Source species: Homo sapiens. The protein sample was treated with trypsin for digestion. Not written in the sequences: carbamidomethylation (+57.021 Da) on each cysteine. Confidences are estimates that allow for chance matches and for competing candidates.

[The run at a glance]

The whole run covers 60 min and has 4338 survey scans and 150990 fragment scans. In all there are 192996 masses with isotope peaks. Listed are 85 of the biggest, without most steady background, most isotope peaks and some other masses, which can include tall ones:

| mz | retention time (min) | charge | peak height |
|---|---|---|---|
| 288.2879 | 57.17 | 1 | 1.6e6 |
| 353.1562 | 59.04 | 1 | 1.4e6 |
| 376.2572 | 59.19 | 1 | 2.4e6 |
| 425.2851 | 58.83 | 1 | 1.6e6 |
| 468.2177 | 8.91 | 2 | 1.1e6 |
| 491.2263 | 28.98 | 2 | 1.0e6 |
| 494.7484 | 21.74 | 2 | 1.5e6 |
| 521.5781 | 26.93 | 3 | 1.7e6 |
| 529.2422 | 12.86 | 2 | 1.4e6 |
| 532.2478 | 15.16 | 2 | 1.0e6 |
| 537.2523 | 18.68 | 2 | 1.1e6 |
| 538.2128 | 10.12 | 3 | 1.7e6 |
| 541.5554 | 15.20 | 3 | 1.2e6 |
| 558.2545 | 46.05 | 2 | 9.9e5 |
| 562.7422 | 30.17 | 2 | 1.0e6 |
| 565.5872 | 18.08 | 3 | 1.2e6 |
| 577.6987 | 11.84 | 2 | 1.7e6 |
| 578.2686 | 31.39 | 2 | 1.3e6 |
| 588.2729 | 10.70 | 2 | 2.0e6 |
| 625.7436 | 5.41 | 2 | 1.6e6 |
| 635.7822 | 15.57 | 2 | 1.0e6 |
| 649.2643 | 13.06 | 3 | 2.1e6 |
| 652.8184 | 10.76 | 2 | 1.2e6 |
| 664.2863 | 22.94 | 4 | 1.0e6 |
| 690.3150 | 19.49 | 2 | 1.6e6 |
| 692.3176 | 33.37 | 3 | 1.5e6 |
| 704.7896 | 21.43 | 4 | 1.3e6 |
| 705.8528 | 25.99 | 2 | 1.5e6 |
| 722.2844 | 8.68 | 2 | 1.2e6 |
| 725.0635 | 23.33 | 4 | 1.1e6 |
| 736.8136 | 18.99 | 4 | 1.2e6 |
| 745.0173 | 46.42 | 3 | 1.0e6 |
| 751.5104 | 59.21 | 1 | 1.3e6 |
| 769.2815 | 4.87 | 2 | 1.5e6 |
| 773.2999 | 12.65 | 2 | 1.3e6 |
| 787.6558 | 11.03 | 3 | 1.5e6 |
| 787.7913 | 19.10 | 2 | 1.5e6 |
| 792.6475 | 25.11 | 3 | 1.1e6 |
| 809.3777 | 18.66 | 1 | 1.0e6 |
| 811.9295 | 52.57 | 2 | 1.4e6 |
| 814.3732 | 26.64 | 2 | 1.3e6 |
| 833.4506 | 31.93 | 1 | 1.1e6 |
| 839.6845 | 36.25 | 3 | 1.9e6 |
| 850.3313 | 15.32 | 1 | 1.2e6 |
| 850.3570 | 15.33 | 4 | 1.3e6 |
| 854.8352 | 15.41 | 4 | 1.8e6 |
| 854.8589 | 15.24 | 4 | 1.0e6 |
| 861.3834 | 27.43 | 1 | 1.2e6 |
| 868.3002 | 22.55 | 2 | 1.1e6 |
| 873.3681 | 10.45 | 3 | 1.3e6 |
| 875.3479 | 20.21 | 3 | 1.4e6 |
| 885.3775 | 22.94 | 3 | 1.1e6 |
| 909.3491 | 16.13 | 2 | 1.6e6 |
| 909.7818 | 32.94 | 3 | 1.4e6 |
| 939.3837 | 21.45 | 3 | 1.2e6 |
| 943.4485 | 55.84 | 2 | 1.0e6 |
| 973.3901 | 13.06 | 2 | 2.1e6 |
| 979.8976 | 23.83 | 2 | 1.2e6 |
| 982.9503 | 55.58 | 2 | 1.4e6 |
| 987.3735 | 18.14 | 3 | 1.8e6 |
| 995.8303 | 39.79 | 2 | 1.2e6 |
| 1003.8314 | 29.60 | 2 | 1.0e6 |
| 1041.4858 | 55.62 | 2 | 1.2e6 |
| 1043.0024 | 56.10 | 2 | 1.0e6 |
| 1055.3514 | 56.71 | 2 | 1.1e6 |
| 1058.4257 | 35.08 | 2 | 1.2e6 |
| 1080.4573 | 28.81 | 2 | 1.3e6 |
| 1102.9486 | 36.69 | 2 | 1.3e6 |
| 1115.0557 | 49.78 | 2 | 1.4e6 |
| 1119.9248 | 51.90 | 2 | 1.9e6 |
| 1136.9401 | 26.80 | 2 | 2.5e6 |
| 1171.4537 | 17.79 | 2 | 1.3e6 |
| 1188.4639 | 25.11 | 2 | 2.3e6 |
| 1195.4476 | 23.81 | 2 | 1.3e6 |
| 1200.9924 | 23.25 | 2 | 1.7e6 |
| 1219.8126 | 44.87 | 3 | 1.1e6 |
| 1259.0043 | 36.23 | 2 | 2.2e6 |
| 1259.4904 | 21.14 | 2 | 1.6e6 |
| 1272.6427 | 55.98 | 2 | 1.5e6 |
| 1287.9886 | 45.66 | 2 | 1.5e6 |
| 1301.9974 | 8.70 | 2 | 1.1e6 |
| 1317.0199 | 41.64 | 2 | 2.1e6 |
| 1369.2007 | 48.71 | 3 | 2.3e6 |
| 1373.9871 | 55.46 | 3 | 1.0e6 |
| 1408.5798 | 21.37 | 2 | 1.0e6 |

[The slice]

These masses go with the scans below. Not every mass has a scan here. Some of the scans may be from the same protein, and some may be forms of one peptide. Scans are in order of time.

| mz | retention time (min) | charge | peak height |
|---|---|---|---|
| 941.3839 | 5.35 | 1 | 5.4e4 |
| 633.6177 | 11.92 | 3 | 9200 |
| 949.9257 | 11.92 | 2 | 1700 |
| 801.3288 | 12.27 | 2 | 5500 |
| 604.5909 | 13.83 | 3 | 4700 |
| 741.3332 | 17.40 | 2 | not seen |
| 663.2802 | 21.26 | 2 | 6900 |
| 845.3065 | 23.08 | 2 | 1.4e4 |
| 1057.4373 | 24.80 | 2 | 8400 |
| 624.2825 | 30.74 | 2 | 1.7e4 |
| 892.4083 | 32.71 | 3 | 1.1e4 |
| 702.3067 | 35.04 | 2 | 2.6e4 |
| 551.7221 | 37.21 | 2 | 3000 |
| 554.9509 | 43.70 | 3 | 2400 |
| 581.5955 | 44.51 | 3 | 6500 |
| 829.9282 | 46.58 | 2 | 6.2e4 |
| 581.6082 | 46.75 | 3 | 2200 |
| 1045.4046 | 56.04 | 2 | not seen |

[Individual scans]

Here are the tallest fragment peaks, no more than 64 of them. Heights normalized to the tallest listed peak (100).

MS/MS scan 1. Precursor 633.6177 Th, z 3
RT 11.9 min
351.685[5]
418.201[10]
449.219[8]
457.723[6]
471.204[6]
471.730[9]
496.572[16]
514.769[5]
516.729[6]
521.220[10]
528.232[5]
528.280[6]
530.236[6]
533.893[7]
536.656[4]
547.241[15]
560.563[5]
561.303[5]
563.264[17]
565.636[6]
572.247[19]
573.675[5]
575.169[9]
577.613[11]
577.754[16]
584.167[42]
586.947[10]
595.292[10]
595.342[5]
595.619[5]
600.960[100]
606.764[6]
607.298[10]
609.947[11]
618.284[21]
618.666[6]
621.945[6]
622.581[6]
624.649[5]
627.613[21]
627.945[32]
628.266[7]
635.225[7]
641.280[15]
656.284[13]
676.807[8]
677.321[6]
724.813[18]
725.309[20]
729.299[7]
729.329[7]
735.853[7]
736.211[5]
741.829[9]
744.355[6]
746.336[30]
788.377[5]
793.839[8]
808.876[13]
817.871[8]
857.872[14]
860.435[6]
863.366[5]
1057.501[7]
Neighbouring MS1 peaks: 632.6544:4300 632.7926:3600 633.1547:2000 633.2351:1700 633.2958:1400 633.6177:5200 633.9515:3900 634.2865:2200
Candidates: {"ALEHHRS(+79.97)EIQAEQDR": "99%"}
Marked peaks: 418.201: y3 | 471.730: b8-H3PO4^2+ | 528.280: b9-H3PO4^2+ | 547.241: y4 | 572.247: y13^3+ | 600.960: prec-H3PO4^3+ | 607.298: y10-H3PO4^2+ | 618.284: y5 | 627.613: prec-H2O^3+ | 627.945: prec-NH3^3+ | 641.280: b10^2+ | 656.284: y10^2+ | 676.807: b11^2+ | 724.813: y11^2+ | 725.309: y11^2+ isotope | 729.329: y6-NH3 | 744.355: y12-H3PO4^2+ | 746.336: y6 | 808.876: y13-H3PO4^2+ | 857.872: y13^2+ | 1057.501: y9-H3PO4

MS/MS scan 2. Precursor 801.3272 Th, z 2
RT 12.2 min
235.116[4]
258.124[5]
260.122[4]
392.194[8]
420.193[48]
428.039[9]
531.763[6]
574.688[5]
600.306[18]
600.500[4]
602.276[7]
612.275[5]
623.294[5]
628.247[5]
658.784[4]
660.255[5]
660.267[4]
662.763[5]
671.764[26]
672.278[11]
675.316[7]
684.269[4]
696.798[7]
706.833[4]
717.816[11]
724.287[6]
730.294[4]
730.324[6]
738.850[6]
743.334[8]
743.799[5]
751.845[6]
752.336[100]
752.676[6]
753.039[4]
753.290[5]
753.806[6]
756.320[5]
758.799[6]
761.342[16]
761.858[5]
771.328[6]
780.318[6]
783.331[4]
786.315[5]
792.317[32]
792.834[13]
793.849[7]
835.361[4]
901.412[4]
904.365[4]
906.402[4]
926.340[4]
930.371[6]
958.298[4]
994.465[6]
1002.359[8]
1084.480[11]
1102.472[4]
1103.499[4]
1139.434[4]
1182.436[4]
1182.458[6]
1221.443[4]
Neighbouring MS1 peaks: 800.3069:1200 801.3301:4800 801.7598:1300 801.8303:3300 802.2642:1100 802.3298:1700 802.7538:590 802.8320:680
Candidates: {"PGGAHPGTCS(+79.97)PSRPGS": "80%", "other": "20%"}
Marked peaks: 235.116: internal HP | 260.122: y3 | 420.193: b5 | 600.306: y6 | 660.267: y12^2+ | 662.763: b13-H2O^2+ | 671.764: b13^2+ | 675.316: b8 | 724.287: y14^2+ | 743.799: y15-H2O^2+ | 752.336: prec-H3PO4^2+ | 792.317: prec-H2O^2+ | 835.361: b9 | 904.365: b10-H3PO4 | 1002.359: b10 | 1084.480: y11-H3PO4 | 1182.458: y11

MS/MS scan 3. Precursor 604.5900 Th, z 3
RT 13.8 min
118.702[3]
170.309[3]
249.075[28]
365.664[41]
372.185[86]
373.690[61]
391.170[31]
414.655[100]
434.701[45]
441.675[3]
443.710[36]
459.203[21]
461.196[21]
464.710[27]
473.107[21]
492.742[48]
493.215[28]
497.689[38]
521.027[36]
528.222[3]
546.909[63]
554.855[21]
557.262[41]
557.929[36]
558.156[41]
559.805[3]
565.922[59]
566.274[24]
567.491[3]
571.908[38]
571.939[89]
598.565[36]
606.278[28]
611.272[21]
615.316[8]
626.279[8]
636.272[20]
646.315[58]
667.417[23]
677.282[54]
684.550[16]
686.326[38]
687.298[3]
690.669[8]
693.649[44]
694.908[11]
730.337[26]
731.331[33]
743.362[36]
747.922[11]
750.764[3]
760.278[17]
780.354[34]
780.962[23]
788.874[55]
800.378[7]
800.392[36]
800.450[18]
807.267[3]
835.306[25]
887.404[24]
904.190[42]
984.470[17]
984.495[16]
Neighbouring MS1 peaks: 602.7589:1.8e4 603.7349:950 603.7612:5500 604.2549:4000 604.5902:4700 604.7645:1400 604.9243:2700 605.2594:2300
Candidates: {"HPSHS(+79.97)TTPSGPGDEVAR": "50%", "HPSHSTT(+79.97)PSGPGDEVAR": "15%", "HPSHST(+79.97)TPSGPGDEVAR": "15%", "HPS(+79.97)HSTTPSGPGDEVAR": "10%"}
The fragments leave the site open.
Marked peaks for the leading candidate: 365.664: b7-H3PO4^2+ | 372.185: y7^2+ | 414.655: b7^2+ | 459.203: b4 | 492.742: y10^2+ | 497.689: b9-H2O^2+ | 528.222: b5-H3PO4 | 571.939: prec-H3PO4^3+ | 646.315: y6 | 677.282: y13^2+ | 730.337: b7-H3PO4 | 743.362: y7 | 788.874: y16-H3PO4^2+ | 800.392: y8 | 984.470: y10

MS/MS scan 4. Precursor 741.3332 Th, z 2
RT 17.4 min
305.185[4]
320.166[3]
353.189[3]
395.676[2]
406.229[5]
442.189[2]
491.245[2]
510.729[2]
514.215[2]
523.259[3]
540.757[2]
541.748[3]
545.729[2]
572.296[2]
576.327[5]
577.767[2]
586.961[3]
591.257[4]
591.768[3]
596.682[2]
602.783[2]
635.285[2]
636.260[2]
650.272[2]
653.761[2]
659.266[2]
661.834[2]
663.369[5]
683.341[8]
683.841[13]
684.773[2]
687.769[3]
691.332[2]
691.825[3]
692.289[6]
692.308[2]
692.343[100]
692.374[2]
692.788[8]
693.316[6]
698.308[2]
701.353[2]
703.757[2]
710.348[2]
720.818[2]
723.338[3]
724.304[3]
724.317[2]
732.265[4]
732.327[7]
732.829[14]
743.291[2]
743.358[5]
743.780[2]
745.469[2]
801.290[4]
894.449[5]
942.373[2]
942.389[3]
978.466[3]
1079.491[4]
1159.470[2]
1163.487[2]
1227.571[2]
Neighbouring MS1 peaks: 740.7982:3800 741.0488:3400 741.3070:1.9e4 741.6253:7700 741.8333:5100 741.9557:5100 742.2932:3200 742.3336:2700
Candidates: {"RYS(+79.97)TSGSSGLTTGK": "55%", "RYST(+79.97)SGSSGLTTGK": "40%"}
The fragments leave the site open.
Marked peaks for the leading candidate: 305.185: y3 | 320.166: b2 | 406.229: y4 | 576.327: y6 | 659.266: b13-H2O^2+ | 663.369: y7 | 692.343: prec-H3PO4^2+ | 732.265: b6 | 732.327: prec-H2O^2+ | 732.829: prec-NH3^2+ | 801.290: b7-H2O | 894.449: y10 | 978.466: b10-H3PO4 | 1079.491: b11-H3PO4 | 1159.470: b11-H2O | 1227.571: y13-H3PO4

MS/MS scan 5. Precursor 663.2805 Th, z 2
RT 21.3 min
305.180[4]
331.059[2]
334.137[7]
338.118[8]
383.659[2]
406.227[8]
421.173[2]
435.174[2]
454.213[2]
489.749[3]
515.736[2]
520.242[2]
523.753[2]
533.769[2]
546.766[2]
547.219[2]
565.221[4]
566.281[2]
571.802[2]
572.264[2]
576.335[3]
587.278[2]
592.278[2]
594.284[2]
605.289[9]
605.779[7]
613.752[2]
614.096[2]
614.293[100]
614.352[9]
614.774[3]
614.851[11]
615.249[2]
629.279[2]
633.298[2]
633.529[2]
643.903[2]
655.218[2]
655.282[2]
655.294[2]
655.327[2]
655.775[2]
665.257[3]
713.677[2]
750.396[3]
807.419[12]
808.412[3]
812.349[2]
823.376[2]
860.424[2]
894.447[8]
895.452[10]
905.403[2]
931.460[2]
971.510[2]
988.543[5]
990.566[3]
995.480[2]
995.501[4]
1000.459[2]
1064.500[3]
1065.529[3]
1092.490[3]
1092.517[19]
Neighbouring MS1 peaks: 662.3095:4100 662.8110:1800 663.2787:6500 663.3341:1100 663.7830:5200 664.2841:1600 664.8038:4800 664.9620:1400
Candidates: {"YS(+79.97)TSGSSGLTTGK": "95%"}
Marked peaks: 305.180: y3 | 334.137: b3-H3PO4 | 406.227: y4 | 421.173: b4-H3PO4 | 565.221: b6-H3PO4 | 576.335: y6 | 614.293: prec-H3PO4^2+ | 750.396: y8 | 807.419: y9 | 894.447: y10 | 995.501: y11

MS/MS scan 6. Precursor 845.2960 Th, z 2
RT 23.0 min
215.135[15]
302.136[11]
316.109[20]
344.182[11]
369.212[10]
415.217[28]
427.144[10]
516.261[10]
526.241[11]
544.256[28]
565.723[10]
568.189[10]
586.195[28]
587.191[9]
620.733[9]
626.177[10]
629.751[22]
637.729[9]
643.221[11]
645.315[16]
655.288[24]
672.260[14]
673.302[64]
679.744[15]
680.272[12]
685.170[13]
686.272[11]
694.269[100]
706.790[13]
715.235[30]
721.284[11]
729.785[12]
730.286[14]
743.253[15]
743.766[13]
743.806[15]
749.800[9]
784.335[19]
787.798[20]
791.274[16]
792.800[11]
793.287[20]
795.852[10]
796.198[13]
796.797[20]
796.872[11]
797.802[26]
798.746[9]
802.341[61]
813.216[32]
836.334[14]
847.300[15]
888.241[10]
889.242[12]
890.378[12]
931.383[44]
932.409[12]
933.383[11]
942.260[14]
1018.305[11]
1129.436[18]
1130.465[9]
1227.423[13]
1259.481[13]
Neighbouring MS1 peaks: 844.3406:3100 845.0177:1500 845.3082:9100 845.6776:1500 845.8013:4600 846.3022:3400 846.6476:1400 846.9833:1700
Candidates: {"LETAEEEES(+79.97)EEEAD": "99%"}
Marked peaks: 215.135: a2 | 316.109: y3-H2O | 344.182: b3 | 415.217: b4 | 516.261: a5 | 526.241: b5-H2O | 544.256: b5 | 655.288: b6-H2O | 673.302: b6 | 784.335: b7-H2O | 802.341: b7 | 888.241: y7 | 931.383: b8 | 1129.436: b10-H3PO4 | 1227.423: b10

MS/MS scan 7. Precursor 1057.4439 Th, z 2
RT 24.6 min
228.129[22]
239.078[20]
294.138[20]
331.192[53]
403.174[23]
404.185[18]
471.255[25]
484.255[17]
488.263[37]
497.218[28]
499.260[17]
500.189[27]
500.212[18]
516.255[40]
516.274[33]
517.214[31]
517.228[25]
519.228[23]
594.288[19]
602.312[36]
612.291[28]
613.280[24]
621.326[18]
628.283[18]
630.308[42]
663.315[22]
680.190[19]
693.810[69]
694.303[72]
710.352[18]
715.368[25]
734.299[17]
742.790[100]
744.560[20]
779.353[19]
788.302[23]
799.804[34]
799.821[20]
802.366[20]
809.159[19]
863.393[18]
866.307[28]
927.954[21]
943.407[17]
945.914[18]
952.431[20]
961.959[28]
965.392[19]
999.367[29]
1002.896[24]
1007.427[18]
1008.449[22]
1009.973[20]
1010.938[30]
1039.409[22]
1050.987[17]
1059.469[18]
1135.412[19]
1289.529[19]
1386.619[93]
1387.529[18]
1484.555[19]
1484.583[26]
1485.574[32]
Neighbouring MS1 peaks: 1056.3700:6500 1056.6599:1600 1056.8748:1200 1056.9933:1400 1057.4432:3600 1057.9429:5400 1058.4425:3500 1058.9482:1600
Candidates: {"ISSEVNPPSDETDSSS(+79.97)APSK": "40%", "ISSEVNPPSDETDSS(+79.97)SAPSK": "10%", "ISSEVNPPSDETDS(+79.97)SSAPSK": "5%", "ISSEVNPPS(+79.97)DETDSSSAPSK": "5%", "other": "40%"}
The fragments leave the site open.
Marked peaks for the leading candidate: 331.192: y3 | 471.255: y5-H3PO4 | 516.274: b5 | 602.312: a6 | 612.291: b6-H2O | 613.280: b6-NH3 | 630.308: b6 | 693.810: y14-H3PO4^2+ | 742.790: y14^2+ | 799.821: y15^2+ | 1008.449: prec-H3PO4^2+ | 1289.529: y13-H3PO4 | 1386.619: y14-H3PO4 | 1387.529: y13 | 1484.583: y14 | 1485.574: y14 isotope

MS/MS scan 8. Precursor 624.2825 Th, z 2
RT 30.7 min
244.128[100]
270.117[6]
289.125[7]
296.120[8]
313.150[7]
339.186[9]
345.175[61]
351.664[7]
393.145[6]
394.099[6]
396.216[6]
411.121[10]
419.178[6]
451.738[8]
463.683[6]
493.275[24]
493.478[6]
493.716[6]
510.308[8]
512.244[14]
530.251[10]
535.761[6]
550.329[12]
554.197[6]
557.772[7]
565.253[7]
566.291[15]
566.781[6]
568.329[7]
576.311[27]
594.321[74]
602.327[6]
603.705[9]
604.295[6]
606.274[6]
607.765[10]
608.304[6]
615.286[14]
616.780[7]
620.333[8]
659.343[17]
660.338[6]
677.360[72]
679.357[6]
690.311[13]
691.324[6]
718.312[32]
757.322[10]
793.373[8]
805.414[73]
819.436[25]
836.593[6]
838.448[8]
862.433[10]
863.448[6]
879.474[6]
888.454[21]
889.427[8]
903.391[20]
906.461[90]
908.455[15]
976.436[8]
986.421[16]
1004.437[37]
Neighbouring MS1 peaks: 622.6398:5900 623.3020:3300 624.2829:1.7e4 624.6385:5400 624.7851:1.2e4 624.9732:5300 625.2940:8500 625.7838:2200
Candidates: {"TQT(+79.97)PPLGQTPQ": "75%", "T(+79.97)QTPPLGQTPQ": "25%"}
The fragments leave the site open.
Marked peaks for the leading candidate: 244.128: y2 | 313.150: b3-H3PO4 | 345.175: y3 | 394.099: b3-NH3 | 411.121: b3 | 493.275: internal PPLGQ | 512.244: y5-H2O | 530.251: y5 | 594.321: internal PPLGQT | 620.333: b6-H3PO4 | 677.360: b7-H3PO4 | 718.312: b6 | 757.322: b7-H2O | 805.414: b8-H3PO4 | 819.436: y8-H2O | 903.391: b8 | 906.461: b9-H3PO4 | 976.436: a9 | 986.421: b9-H2O | 1004.437: b9

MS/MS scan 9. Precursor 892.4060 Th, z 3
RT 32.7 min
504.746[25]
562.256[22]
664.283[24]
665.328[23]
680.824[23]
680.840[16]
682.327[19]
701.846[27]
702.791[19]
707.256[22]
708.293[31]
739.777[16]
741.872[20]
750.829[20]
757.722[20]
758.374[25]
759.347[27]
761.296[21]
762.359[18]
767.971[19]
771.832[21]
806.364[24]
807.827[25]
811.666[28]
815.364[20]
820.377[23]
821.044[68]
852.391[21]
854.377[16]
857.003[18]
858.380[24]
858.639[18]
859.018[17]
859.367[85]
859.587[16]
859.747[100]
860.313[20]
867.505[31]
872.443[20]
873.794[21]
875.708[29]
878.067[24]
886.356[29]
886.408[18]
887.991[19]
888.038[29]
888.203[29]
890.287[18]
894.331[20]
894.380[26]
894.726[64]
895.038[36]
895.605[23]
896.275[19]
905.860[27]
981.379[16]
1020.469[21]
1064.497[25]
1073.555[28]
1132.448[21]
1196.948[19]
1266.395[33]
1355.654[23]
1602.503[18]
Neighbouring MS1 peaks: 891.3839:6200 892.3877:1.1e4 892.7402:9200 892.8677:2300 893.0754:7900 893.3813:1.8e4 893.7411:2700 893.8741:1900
Candidates: {"TDHPEIGEGKPTPALSEEAS(+79.97)SSSIR": "20%", "TDHPEIGEGKPTPALS(+79.97)EEASSSSIR": "15%", "TDHPEIGEGKPTPALSEEASS(+79.97)SSIR": "10%", "TDHPEIGEGKPTPALSEEASSS(+79.97)SIR": "5%", "other": "50%"}
The fragments leave the site open.
Marked peaks for the leading candidate: 806.364: y15^2+ | 859.747: prec-H3PO4^3+ | 886.408: prec-H2O^3+ | 1064.497: b10 | 1132.448: y10

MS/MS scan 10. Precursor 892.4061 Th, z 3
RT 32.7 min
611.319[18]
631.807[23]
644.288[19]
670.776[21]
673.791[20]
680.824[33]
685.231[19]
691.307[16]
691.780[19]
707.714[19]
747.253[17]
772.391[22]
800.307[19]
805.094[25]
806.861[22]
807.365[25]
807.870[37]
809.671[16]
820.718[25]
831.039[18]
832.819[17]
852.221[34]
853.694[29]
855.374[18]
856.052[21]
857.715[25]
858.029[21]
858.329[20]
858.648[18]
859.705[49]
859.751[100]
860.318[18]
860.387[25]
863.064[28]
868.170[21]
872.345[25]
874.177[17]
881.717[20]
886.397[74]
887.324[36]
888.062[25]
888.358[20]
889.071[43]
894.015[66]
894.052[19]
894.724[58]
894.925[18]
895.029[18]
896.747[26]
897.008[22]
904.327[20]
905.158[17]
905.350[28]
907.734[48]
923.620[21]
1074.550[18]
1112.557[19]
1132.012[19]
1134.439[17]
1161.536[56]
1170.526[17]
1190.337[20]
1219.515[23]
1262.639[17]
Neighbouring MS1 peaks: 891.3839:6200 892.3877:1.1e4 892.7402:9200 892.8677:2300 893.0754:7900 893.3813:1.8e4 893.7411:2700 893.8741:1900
Candidates: {"TDHPEIGEGKPTPALS(+79.97)EEASSSSIR": "25%", "TDHPEIGEGKPTPALSEEAS(+79.97)SSSIR": "15%", "TDHPEIGEGKPTPALSEEASS(+79.97)SSIR": "10%", "TDHPEIGEGKPTPALSEEASSS(+79.97)SIR": "5%", "other": "45%"}
The fragments leave the site open.
Marked peaks for the leading candidate: 631.807: b12^2+ | 772.391: b15^2+ | 859.751: prec-H3PO4^3+ | 886.397: prec-H2O^3+ | 1112.557: y22-H3PO4^2+ | 1161.536: b11

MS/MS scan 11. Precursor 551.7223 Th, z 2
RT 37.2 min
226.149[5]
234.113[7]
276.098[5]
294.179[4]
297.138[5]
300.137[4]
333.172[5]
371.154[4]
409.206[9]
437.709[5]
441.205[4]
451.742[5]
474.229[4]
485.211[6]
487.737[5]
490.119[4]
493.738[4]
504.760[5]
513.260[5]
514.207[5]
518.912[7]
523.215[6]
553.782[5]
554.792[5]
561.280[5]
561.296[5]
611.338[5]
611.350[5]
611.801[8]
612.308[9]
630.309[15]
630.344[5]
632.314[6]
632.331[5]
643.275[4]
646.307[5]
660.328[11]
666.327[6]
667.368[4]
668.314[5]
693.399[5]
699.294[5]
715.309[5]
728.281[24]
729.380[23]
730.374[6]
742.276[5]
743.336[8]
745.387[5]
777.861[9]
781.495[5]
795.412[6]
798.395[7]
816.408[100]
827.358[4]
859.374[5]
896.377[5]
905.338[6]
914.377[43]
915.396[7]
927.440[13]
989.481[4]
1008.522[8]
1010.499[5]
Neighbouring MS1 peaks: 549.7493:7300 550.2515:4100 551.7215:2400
Candidates: {"GMSVS(+79.97)DLADK": "99%"}
Marked peaks: 276.098: b3 | 333.172: y3 | 474.229: y9-H3PO4^2+ | 514.207: y9-H2O^2+ | 523.215: y9^2+ | 561.280: y5 | 630.309: y6-H3PO4 | 728.281: y6 | 729.380: y7-H3PO4 | 743.336: b8-H3PO4 | 816.408: y8-H3PO4 | 827.358: y7 | 896.377: y8-H2O | 914.377: y8

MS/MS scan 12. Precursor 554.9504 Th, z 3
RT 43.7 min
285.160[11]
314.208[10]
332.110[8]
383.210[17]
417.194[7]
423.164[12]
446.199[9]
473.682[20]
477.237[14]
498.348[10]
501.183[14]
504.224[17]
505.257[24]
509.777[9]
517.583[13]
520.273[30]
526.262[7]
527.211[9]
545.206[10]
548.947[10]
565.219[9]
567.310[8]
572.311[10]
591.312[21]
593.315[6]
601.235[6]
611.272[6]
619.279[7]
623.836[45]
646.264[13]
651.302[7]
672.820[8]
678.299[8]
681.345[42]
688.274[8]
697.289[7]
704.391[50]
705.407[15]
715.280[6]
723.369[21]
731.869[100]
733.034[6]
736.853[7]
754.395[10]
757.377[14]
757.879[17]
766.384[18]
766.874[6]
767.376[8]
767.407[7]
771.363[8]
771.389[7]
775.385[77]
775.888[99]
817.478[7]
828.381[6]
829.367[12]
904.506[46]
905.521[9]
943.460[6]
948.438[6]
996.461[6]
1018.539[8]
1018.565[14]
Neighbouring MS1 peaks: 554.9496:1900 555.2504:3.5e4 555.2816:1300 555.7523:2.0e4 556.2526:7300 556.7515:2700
Candidates: {"LSTDDLNSLIAHAHR": "99%"}
Marked peaks: 314.208: internal SLI | 383.210: y3 | 417.194: b4 | 509.777: y9^2+ | 520.273: y4 | 548.947: prec-H2O^3+ | 591.312: y5 | 623.836: y11^2+ | 672.820: y12-NH3^2+ | 681.345: y12^2+ | 704.391: y6 | 723.369: y13-NH3^2+ | 731.869: y13^2+ | 766.384: y14-H2O^2+ | 766.874: y14-NH3^2+ | 767.376: y14-NH3^2+ isotope | 775.385: y14^2+ | 775.888: y14^2+ isotope | 817.478: y7 | 828.381: b8-H2O | 829.367: b8-NH3 | 904.506: y8 | 1018.565: y9

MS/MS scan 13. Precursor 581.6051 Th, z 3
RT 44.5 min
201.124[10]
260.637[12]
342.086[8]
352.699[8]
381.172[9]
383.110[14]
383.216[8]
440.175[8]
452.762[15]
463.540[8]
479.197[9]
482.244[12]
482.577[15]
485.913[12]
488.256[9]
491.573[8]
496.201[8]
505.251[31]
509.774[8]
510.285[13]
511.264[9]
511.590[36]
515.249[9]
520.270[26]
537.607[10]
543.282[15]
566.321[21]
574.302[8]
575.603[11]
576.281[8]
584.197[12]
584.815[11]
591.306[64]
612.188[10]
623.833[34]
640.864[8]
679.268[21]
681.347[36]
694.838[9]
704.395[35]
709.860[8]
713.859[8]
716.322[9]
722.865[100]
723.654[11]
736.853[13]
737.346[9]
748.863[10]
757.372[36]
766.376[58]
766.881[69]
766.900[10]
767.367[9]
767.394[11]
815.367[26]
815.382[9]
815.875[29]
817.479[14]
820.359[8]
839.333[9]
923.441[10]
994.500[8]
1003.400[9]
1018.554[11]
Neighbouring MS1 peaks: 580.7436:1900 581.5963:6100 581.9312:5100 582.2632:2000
Relative to scan 12, the neutral mass is about 79.96 Da heavier. Shared peaks include scan 12's y4, y5, y6, y7, y9, y9^2+, y11^2+ and y12^2+. Shifted by that mass, divided by the ion's charge: that scan's y14^2+ to 815.367.
Candidates: {"LST(+79.97)DDLNSLIAHAHR": "95%"}
Marked peaks: 201.124: b2 | 260.637: y4^2+ | 352.699: y6^2+ | 383.216: y3 | 452.762: y8^2+ | 509.774: y9^2+ | 520.270: y4 | 566.321: y10^2+ | 575.603: prec-H2O^3+ | 584.197: a5 | 591.306: y5 | 612.188: b5 | 623.833: y11^2+ | 681.347: y12^2+ | 704.395: y6 | 716.322: b13^2+ | 722.865: y13-H3PO4^2+ | 766.376: y14-H3PO4^2+ | 766.881: y14-H3PO4^2+ isotope | 815.367: y14^2+ | 815.875: y14^2+ isotope | 817.479: y7 | 839.333: b7 | 1018.554: y9

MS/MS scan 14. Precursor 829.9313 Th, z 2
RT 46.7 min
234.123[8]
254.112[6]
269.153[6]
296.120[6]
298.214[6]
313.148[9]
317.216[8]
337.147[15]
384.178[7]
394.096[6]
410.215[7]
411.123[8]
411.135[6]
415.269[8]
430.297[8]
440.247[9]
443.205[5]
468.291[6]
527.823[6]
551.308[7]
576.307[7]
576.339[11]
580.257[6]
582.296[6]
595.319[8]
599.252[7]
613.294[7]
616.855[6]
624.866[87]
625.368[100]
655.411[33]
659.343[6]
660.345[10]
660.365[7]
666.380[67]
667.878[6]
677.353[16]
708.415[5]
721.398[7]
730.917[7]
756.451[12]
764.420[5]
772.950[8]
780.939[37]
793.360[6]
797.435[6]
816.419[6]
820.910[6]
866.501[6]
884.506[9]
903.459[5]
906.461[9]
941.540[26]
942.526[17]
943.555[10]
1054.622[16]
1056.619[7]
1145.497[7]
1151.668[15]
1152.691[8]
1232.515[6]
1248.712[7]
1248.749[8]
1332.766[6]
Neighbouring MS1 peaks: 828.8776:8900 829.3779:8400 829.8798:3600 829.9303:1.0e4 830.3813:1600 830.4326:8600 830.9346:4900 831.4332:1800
Candidates: {"TQT(+79.97)PPLGQTPQLGLK": "85%", "T(+79.97)QTPPLGQTPQLGLK": "15%"}
The fragments leave the site open.
Marked peaks for the leading candidate: 313.148: b3-H3PO4 | 317.216: y3 | 394.096: b3-NH3 | 411.123: b3 | 430.297: y4 | 440.247: internal TPQL | 527.823: y10^2+ | 576.339: y11^2+ | 624.866: y12^2+ | 625.368: y12^2+ isotope | 655.411: y6 | 666.380: y13-H3PO4^2+ | 677.353: b7-H3PO4 | 756.451: y7 | 780.939: prec-H3PO4^2+ | 820.910: prec-H2O^2+ | 866.501: y8-H2O | 884.506: y8 | 906.461: b9-H3PO4 | 941.540: y9 | 1054.622: y10 | 1151.668: y11 | 1248.749: y12

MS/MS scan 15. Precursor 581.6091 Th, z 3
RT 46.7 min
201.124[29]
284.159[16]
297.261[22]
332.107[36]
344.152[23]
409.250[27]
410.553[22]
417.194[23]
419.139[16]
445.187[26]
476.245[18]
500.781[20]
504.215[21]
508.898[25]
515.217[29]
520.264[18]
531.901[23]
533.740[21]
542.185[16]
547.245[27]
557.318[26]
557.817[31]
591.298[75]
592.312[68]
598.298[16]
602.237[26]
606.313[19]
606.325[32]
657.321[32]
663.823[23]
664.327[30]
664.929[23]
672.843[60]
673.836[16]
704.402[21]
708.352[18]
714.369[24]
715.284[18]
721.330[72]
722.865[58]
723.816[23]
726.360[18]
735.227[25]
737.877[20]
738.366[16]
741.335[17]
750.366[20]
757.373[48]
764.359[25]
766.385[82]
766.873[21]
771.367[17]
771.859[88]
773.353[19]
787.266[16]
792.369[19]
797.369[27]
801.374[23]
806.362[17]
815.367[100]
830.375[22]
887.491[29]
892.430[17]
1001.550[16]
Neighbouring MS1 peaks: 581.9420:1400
Same precursor as scan 13, but 2 min later. A modification may sit on another residue here, which would move the fragments between the two sites. Shared peaks include scan 13's b2, y4, y6 and y14^2+.
Candidates: {"LSTDDLNS(+79.97)LIAHAHR": "99%"}
Marked peaks: 201.124: b2 | 284.159: b3-H2O | 332.107: internal TDD | 409.250: y7^2+ | 417.194: b4 | 419.139: internal STDD | 500.781: y9-H3PO4^2+ | 520.264: y4 | 557.318: y10-H3PO4^2+ | 557.817: y10-H3PO4^2+ isotope | 606.313: y10^2+ | 663.823: y11^2+ | 664.327: y11^2+ isotope | 704.402: y6 | 721.330: y12^2+ | 722.865: y13-H3PO4^2+ | 741.335: b7-H2O | 766.385: y14-H3PO4^2+ | 771.859: y13^2+ | 806.362: y14-H2O^2+ | 815.367: y14^2+

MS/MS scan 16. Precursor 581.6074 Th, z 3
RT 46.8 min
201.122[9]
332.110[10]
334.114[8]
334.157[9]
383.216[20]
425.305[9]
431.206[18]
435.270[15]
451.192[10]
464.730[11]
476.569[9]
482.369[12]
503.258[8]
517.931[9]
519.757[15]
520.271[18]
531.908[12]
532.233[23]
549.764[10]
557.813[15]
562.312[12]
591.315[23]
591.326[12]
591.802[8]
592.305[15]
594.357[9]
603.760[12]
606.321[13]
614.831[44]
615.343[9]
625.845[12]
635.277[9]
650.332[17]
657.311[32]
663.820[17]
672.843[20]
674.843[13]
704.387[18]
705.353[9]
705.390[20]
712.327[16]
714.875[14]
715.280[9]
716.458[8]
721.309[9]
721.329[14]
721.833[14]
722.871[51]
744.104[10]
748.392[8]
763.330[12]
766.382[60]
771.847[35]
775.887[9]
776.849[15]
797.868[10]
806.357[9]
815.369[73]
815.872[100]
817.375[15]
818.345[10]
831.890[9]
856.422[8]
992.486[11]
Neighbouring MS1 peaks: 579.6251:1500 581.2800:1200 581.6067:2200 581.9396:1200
Same precursor as scan 15 and at about the same time. Recurring here: scan 15's b2, y4, y6, y11^2+, y12^2+, y13^2+ and y14^2+.
Candidates: {"LSTDDLNS(+79.97)LIAHAHR": "99%"}
Marked peaks: 201.122: b2 | 332.110: internal TDD | 383.216: y3 | 435.270: internal LIAH | 520.271: y4 | 532.233: b5 | 549.764: y9^2+ | 591.315: y5 | 614.831: y11-H3PO4^2+ | 663.820: y11^2+ | 704.387: y6 | 712.327: y12-H2O^2+ | 721.329: y12^2+ | 721.833: y12^2+ isotope | 722.871: y13-H3PO4^2+ | 763.330: y13-NH3^2+ | 766.382: y14-H3PO4^2+ | 771.847: y13^2+ | 806.357: y14-H2O^2+ | 815.369: y14^2+ | 815.872: y14^2+ isotope

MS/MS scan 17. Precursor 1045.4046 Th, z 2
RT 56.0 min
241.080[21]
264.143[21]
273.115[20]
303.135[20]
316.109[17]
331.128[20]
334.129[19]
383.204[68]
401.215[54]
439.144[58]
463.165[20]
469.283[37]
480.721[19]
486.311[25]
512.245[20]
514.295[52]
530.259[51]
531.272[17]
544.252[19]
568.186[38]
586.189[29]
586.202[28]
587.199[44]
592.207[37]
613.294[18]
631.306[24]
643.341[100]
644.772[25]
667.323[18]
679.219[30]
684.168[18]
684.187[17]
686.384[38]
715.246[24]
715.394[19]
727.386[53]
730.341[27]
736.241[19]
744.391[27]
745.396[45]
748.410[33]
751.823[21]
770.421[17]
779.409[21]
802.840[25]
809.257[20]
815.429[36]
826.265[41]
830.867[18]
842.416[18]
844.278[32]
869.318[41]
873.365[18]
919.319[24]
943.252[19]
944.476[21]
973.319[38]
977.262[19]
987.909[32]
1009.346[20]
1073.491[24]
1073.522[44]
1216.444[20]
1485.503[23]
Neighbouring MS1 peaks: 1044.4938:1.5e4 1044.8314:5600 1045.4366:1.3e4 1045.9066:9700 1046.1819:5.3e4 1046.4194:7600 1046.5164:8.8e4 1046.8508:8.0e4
Against scan 6, this peptide measures about 400.22 Da heavier. Moved by the same mass: scan 6's b3 to 744.391 (b6 here), b4 to 815.429 (b7 here), b5 to 944.476 (b8 here), b6 to 1073.522 (b9 here).
Candidates: {"LTWLETAEEEES(+79.97)EEEAD": "99%"}
Marked peaks: 316.109: y3-H2O | 334.129: y3 | 383.204: b3-H2O | 401.215: b3 | 463.165: y4 | 514.295: b4 | 530.259: internal TWLE | 592.207: y5 | 643.341: b5 | 744.391: b6 | 815.429: b7 | 919.319: y8-H3PO4 | 944.476: b8 | 1073.522: b9

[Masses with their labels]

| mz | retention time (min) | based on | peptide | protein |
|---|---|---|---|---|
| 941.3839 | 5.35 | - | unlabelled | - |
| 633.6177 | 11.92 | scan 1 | ALEHHRS(+79.97)EIQAEQDR | IMMT |
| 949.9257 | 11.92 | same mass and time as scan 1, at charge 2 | ALEHHRS(+79.97)EIQAEQDR | IMMT |
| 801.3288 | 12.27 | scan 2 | PGGAHPGTCS(+79.97)PSRPGS (uncertain) | CDK5RAP2, if the peptide is right |
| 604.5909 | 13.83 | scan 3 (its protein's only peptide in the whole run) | HPSHS(+79.97)TTPSGPGDEVAR (site uncertain) | ARFIP2 (rests on one peptide) |
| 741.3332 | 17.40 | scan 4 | RYS(+79.97)TSGSSGLTTGK (site uncertain) | IMMT |
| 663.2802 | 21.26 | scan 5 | YS(+79.97)TSGSSGLTTGK | IMMT |
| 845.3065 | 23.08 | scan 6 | LETAEEEES(+79.97)EEEAD | EIF4G2 |
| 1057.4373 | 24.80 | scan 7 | ISSEVNPPSDETDSSS(+79.97)APSK (only a guess) | EIF4G2, if the peptide is right |
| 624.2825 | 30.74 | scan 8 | TQT(+79.97)PPLGQTPQ (site uncertain) | EIF4G2 |
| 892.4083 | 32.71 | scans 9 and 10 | TDHPEIGEGKPTPALS(+79.97)EEASSSSIR (only a guess) | IMMT, if the peptide is right |
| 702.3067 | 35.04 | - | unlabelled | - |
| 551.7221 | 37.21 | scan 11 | GMSVS(+79.97)DLADK | IMMT |
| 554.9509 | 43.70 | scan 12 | LSTDDLNSLIAHAHR | IMMT |
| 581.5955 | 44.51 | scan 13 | LST(+79.97)DDLNSLIAHAHR | IMMT |
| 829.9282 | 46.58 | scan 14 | TQT(+79.97)PPLGQTPQLGLK (site uncertain) | EIF4G2 |
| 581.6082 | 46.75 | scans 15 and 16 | LSTDDLNS(+79.97)LIAHAHR | IMMT |
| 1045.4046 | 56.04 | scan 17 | LTWLETAEEEES(+79.97)EEEAD | EIF4G2 |

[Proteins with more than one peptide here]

- Scans 1, 4, 5, 11, 12, 13, 15 and 16: 5 peptides of MICOS complex subunit MIC60 (IMMT, Q16891). These scans cover residues 32-45, 386-410 and 452-466 of its 758 residues. Scans 9 and 10 may belong here too.
- Scans 6, 8, 14 and 17: 4 peptides of Eukaryotic translation initiation factor 4 gamma 2 (EIF4G2, P78344). These scans cover residues 506-520 and 891-907 of its 907 residues. Scan 7 may belong here too.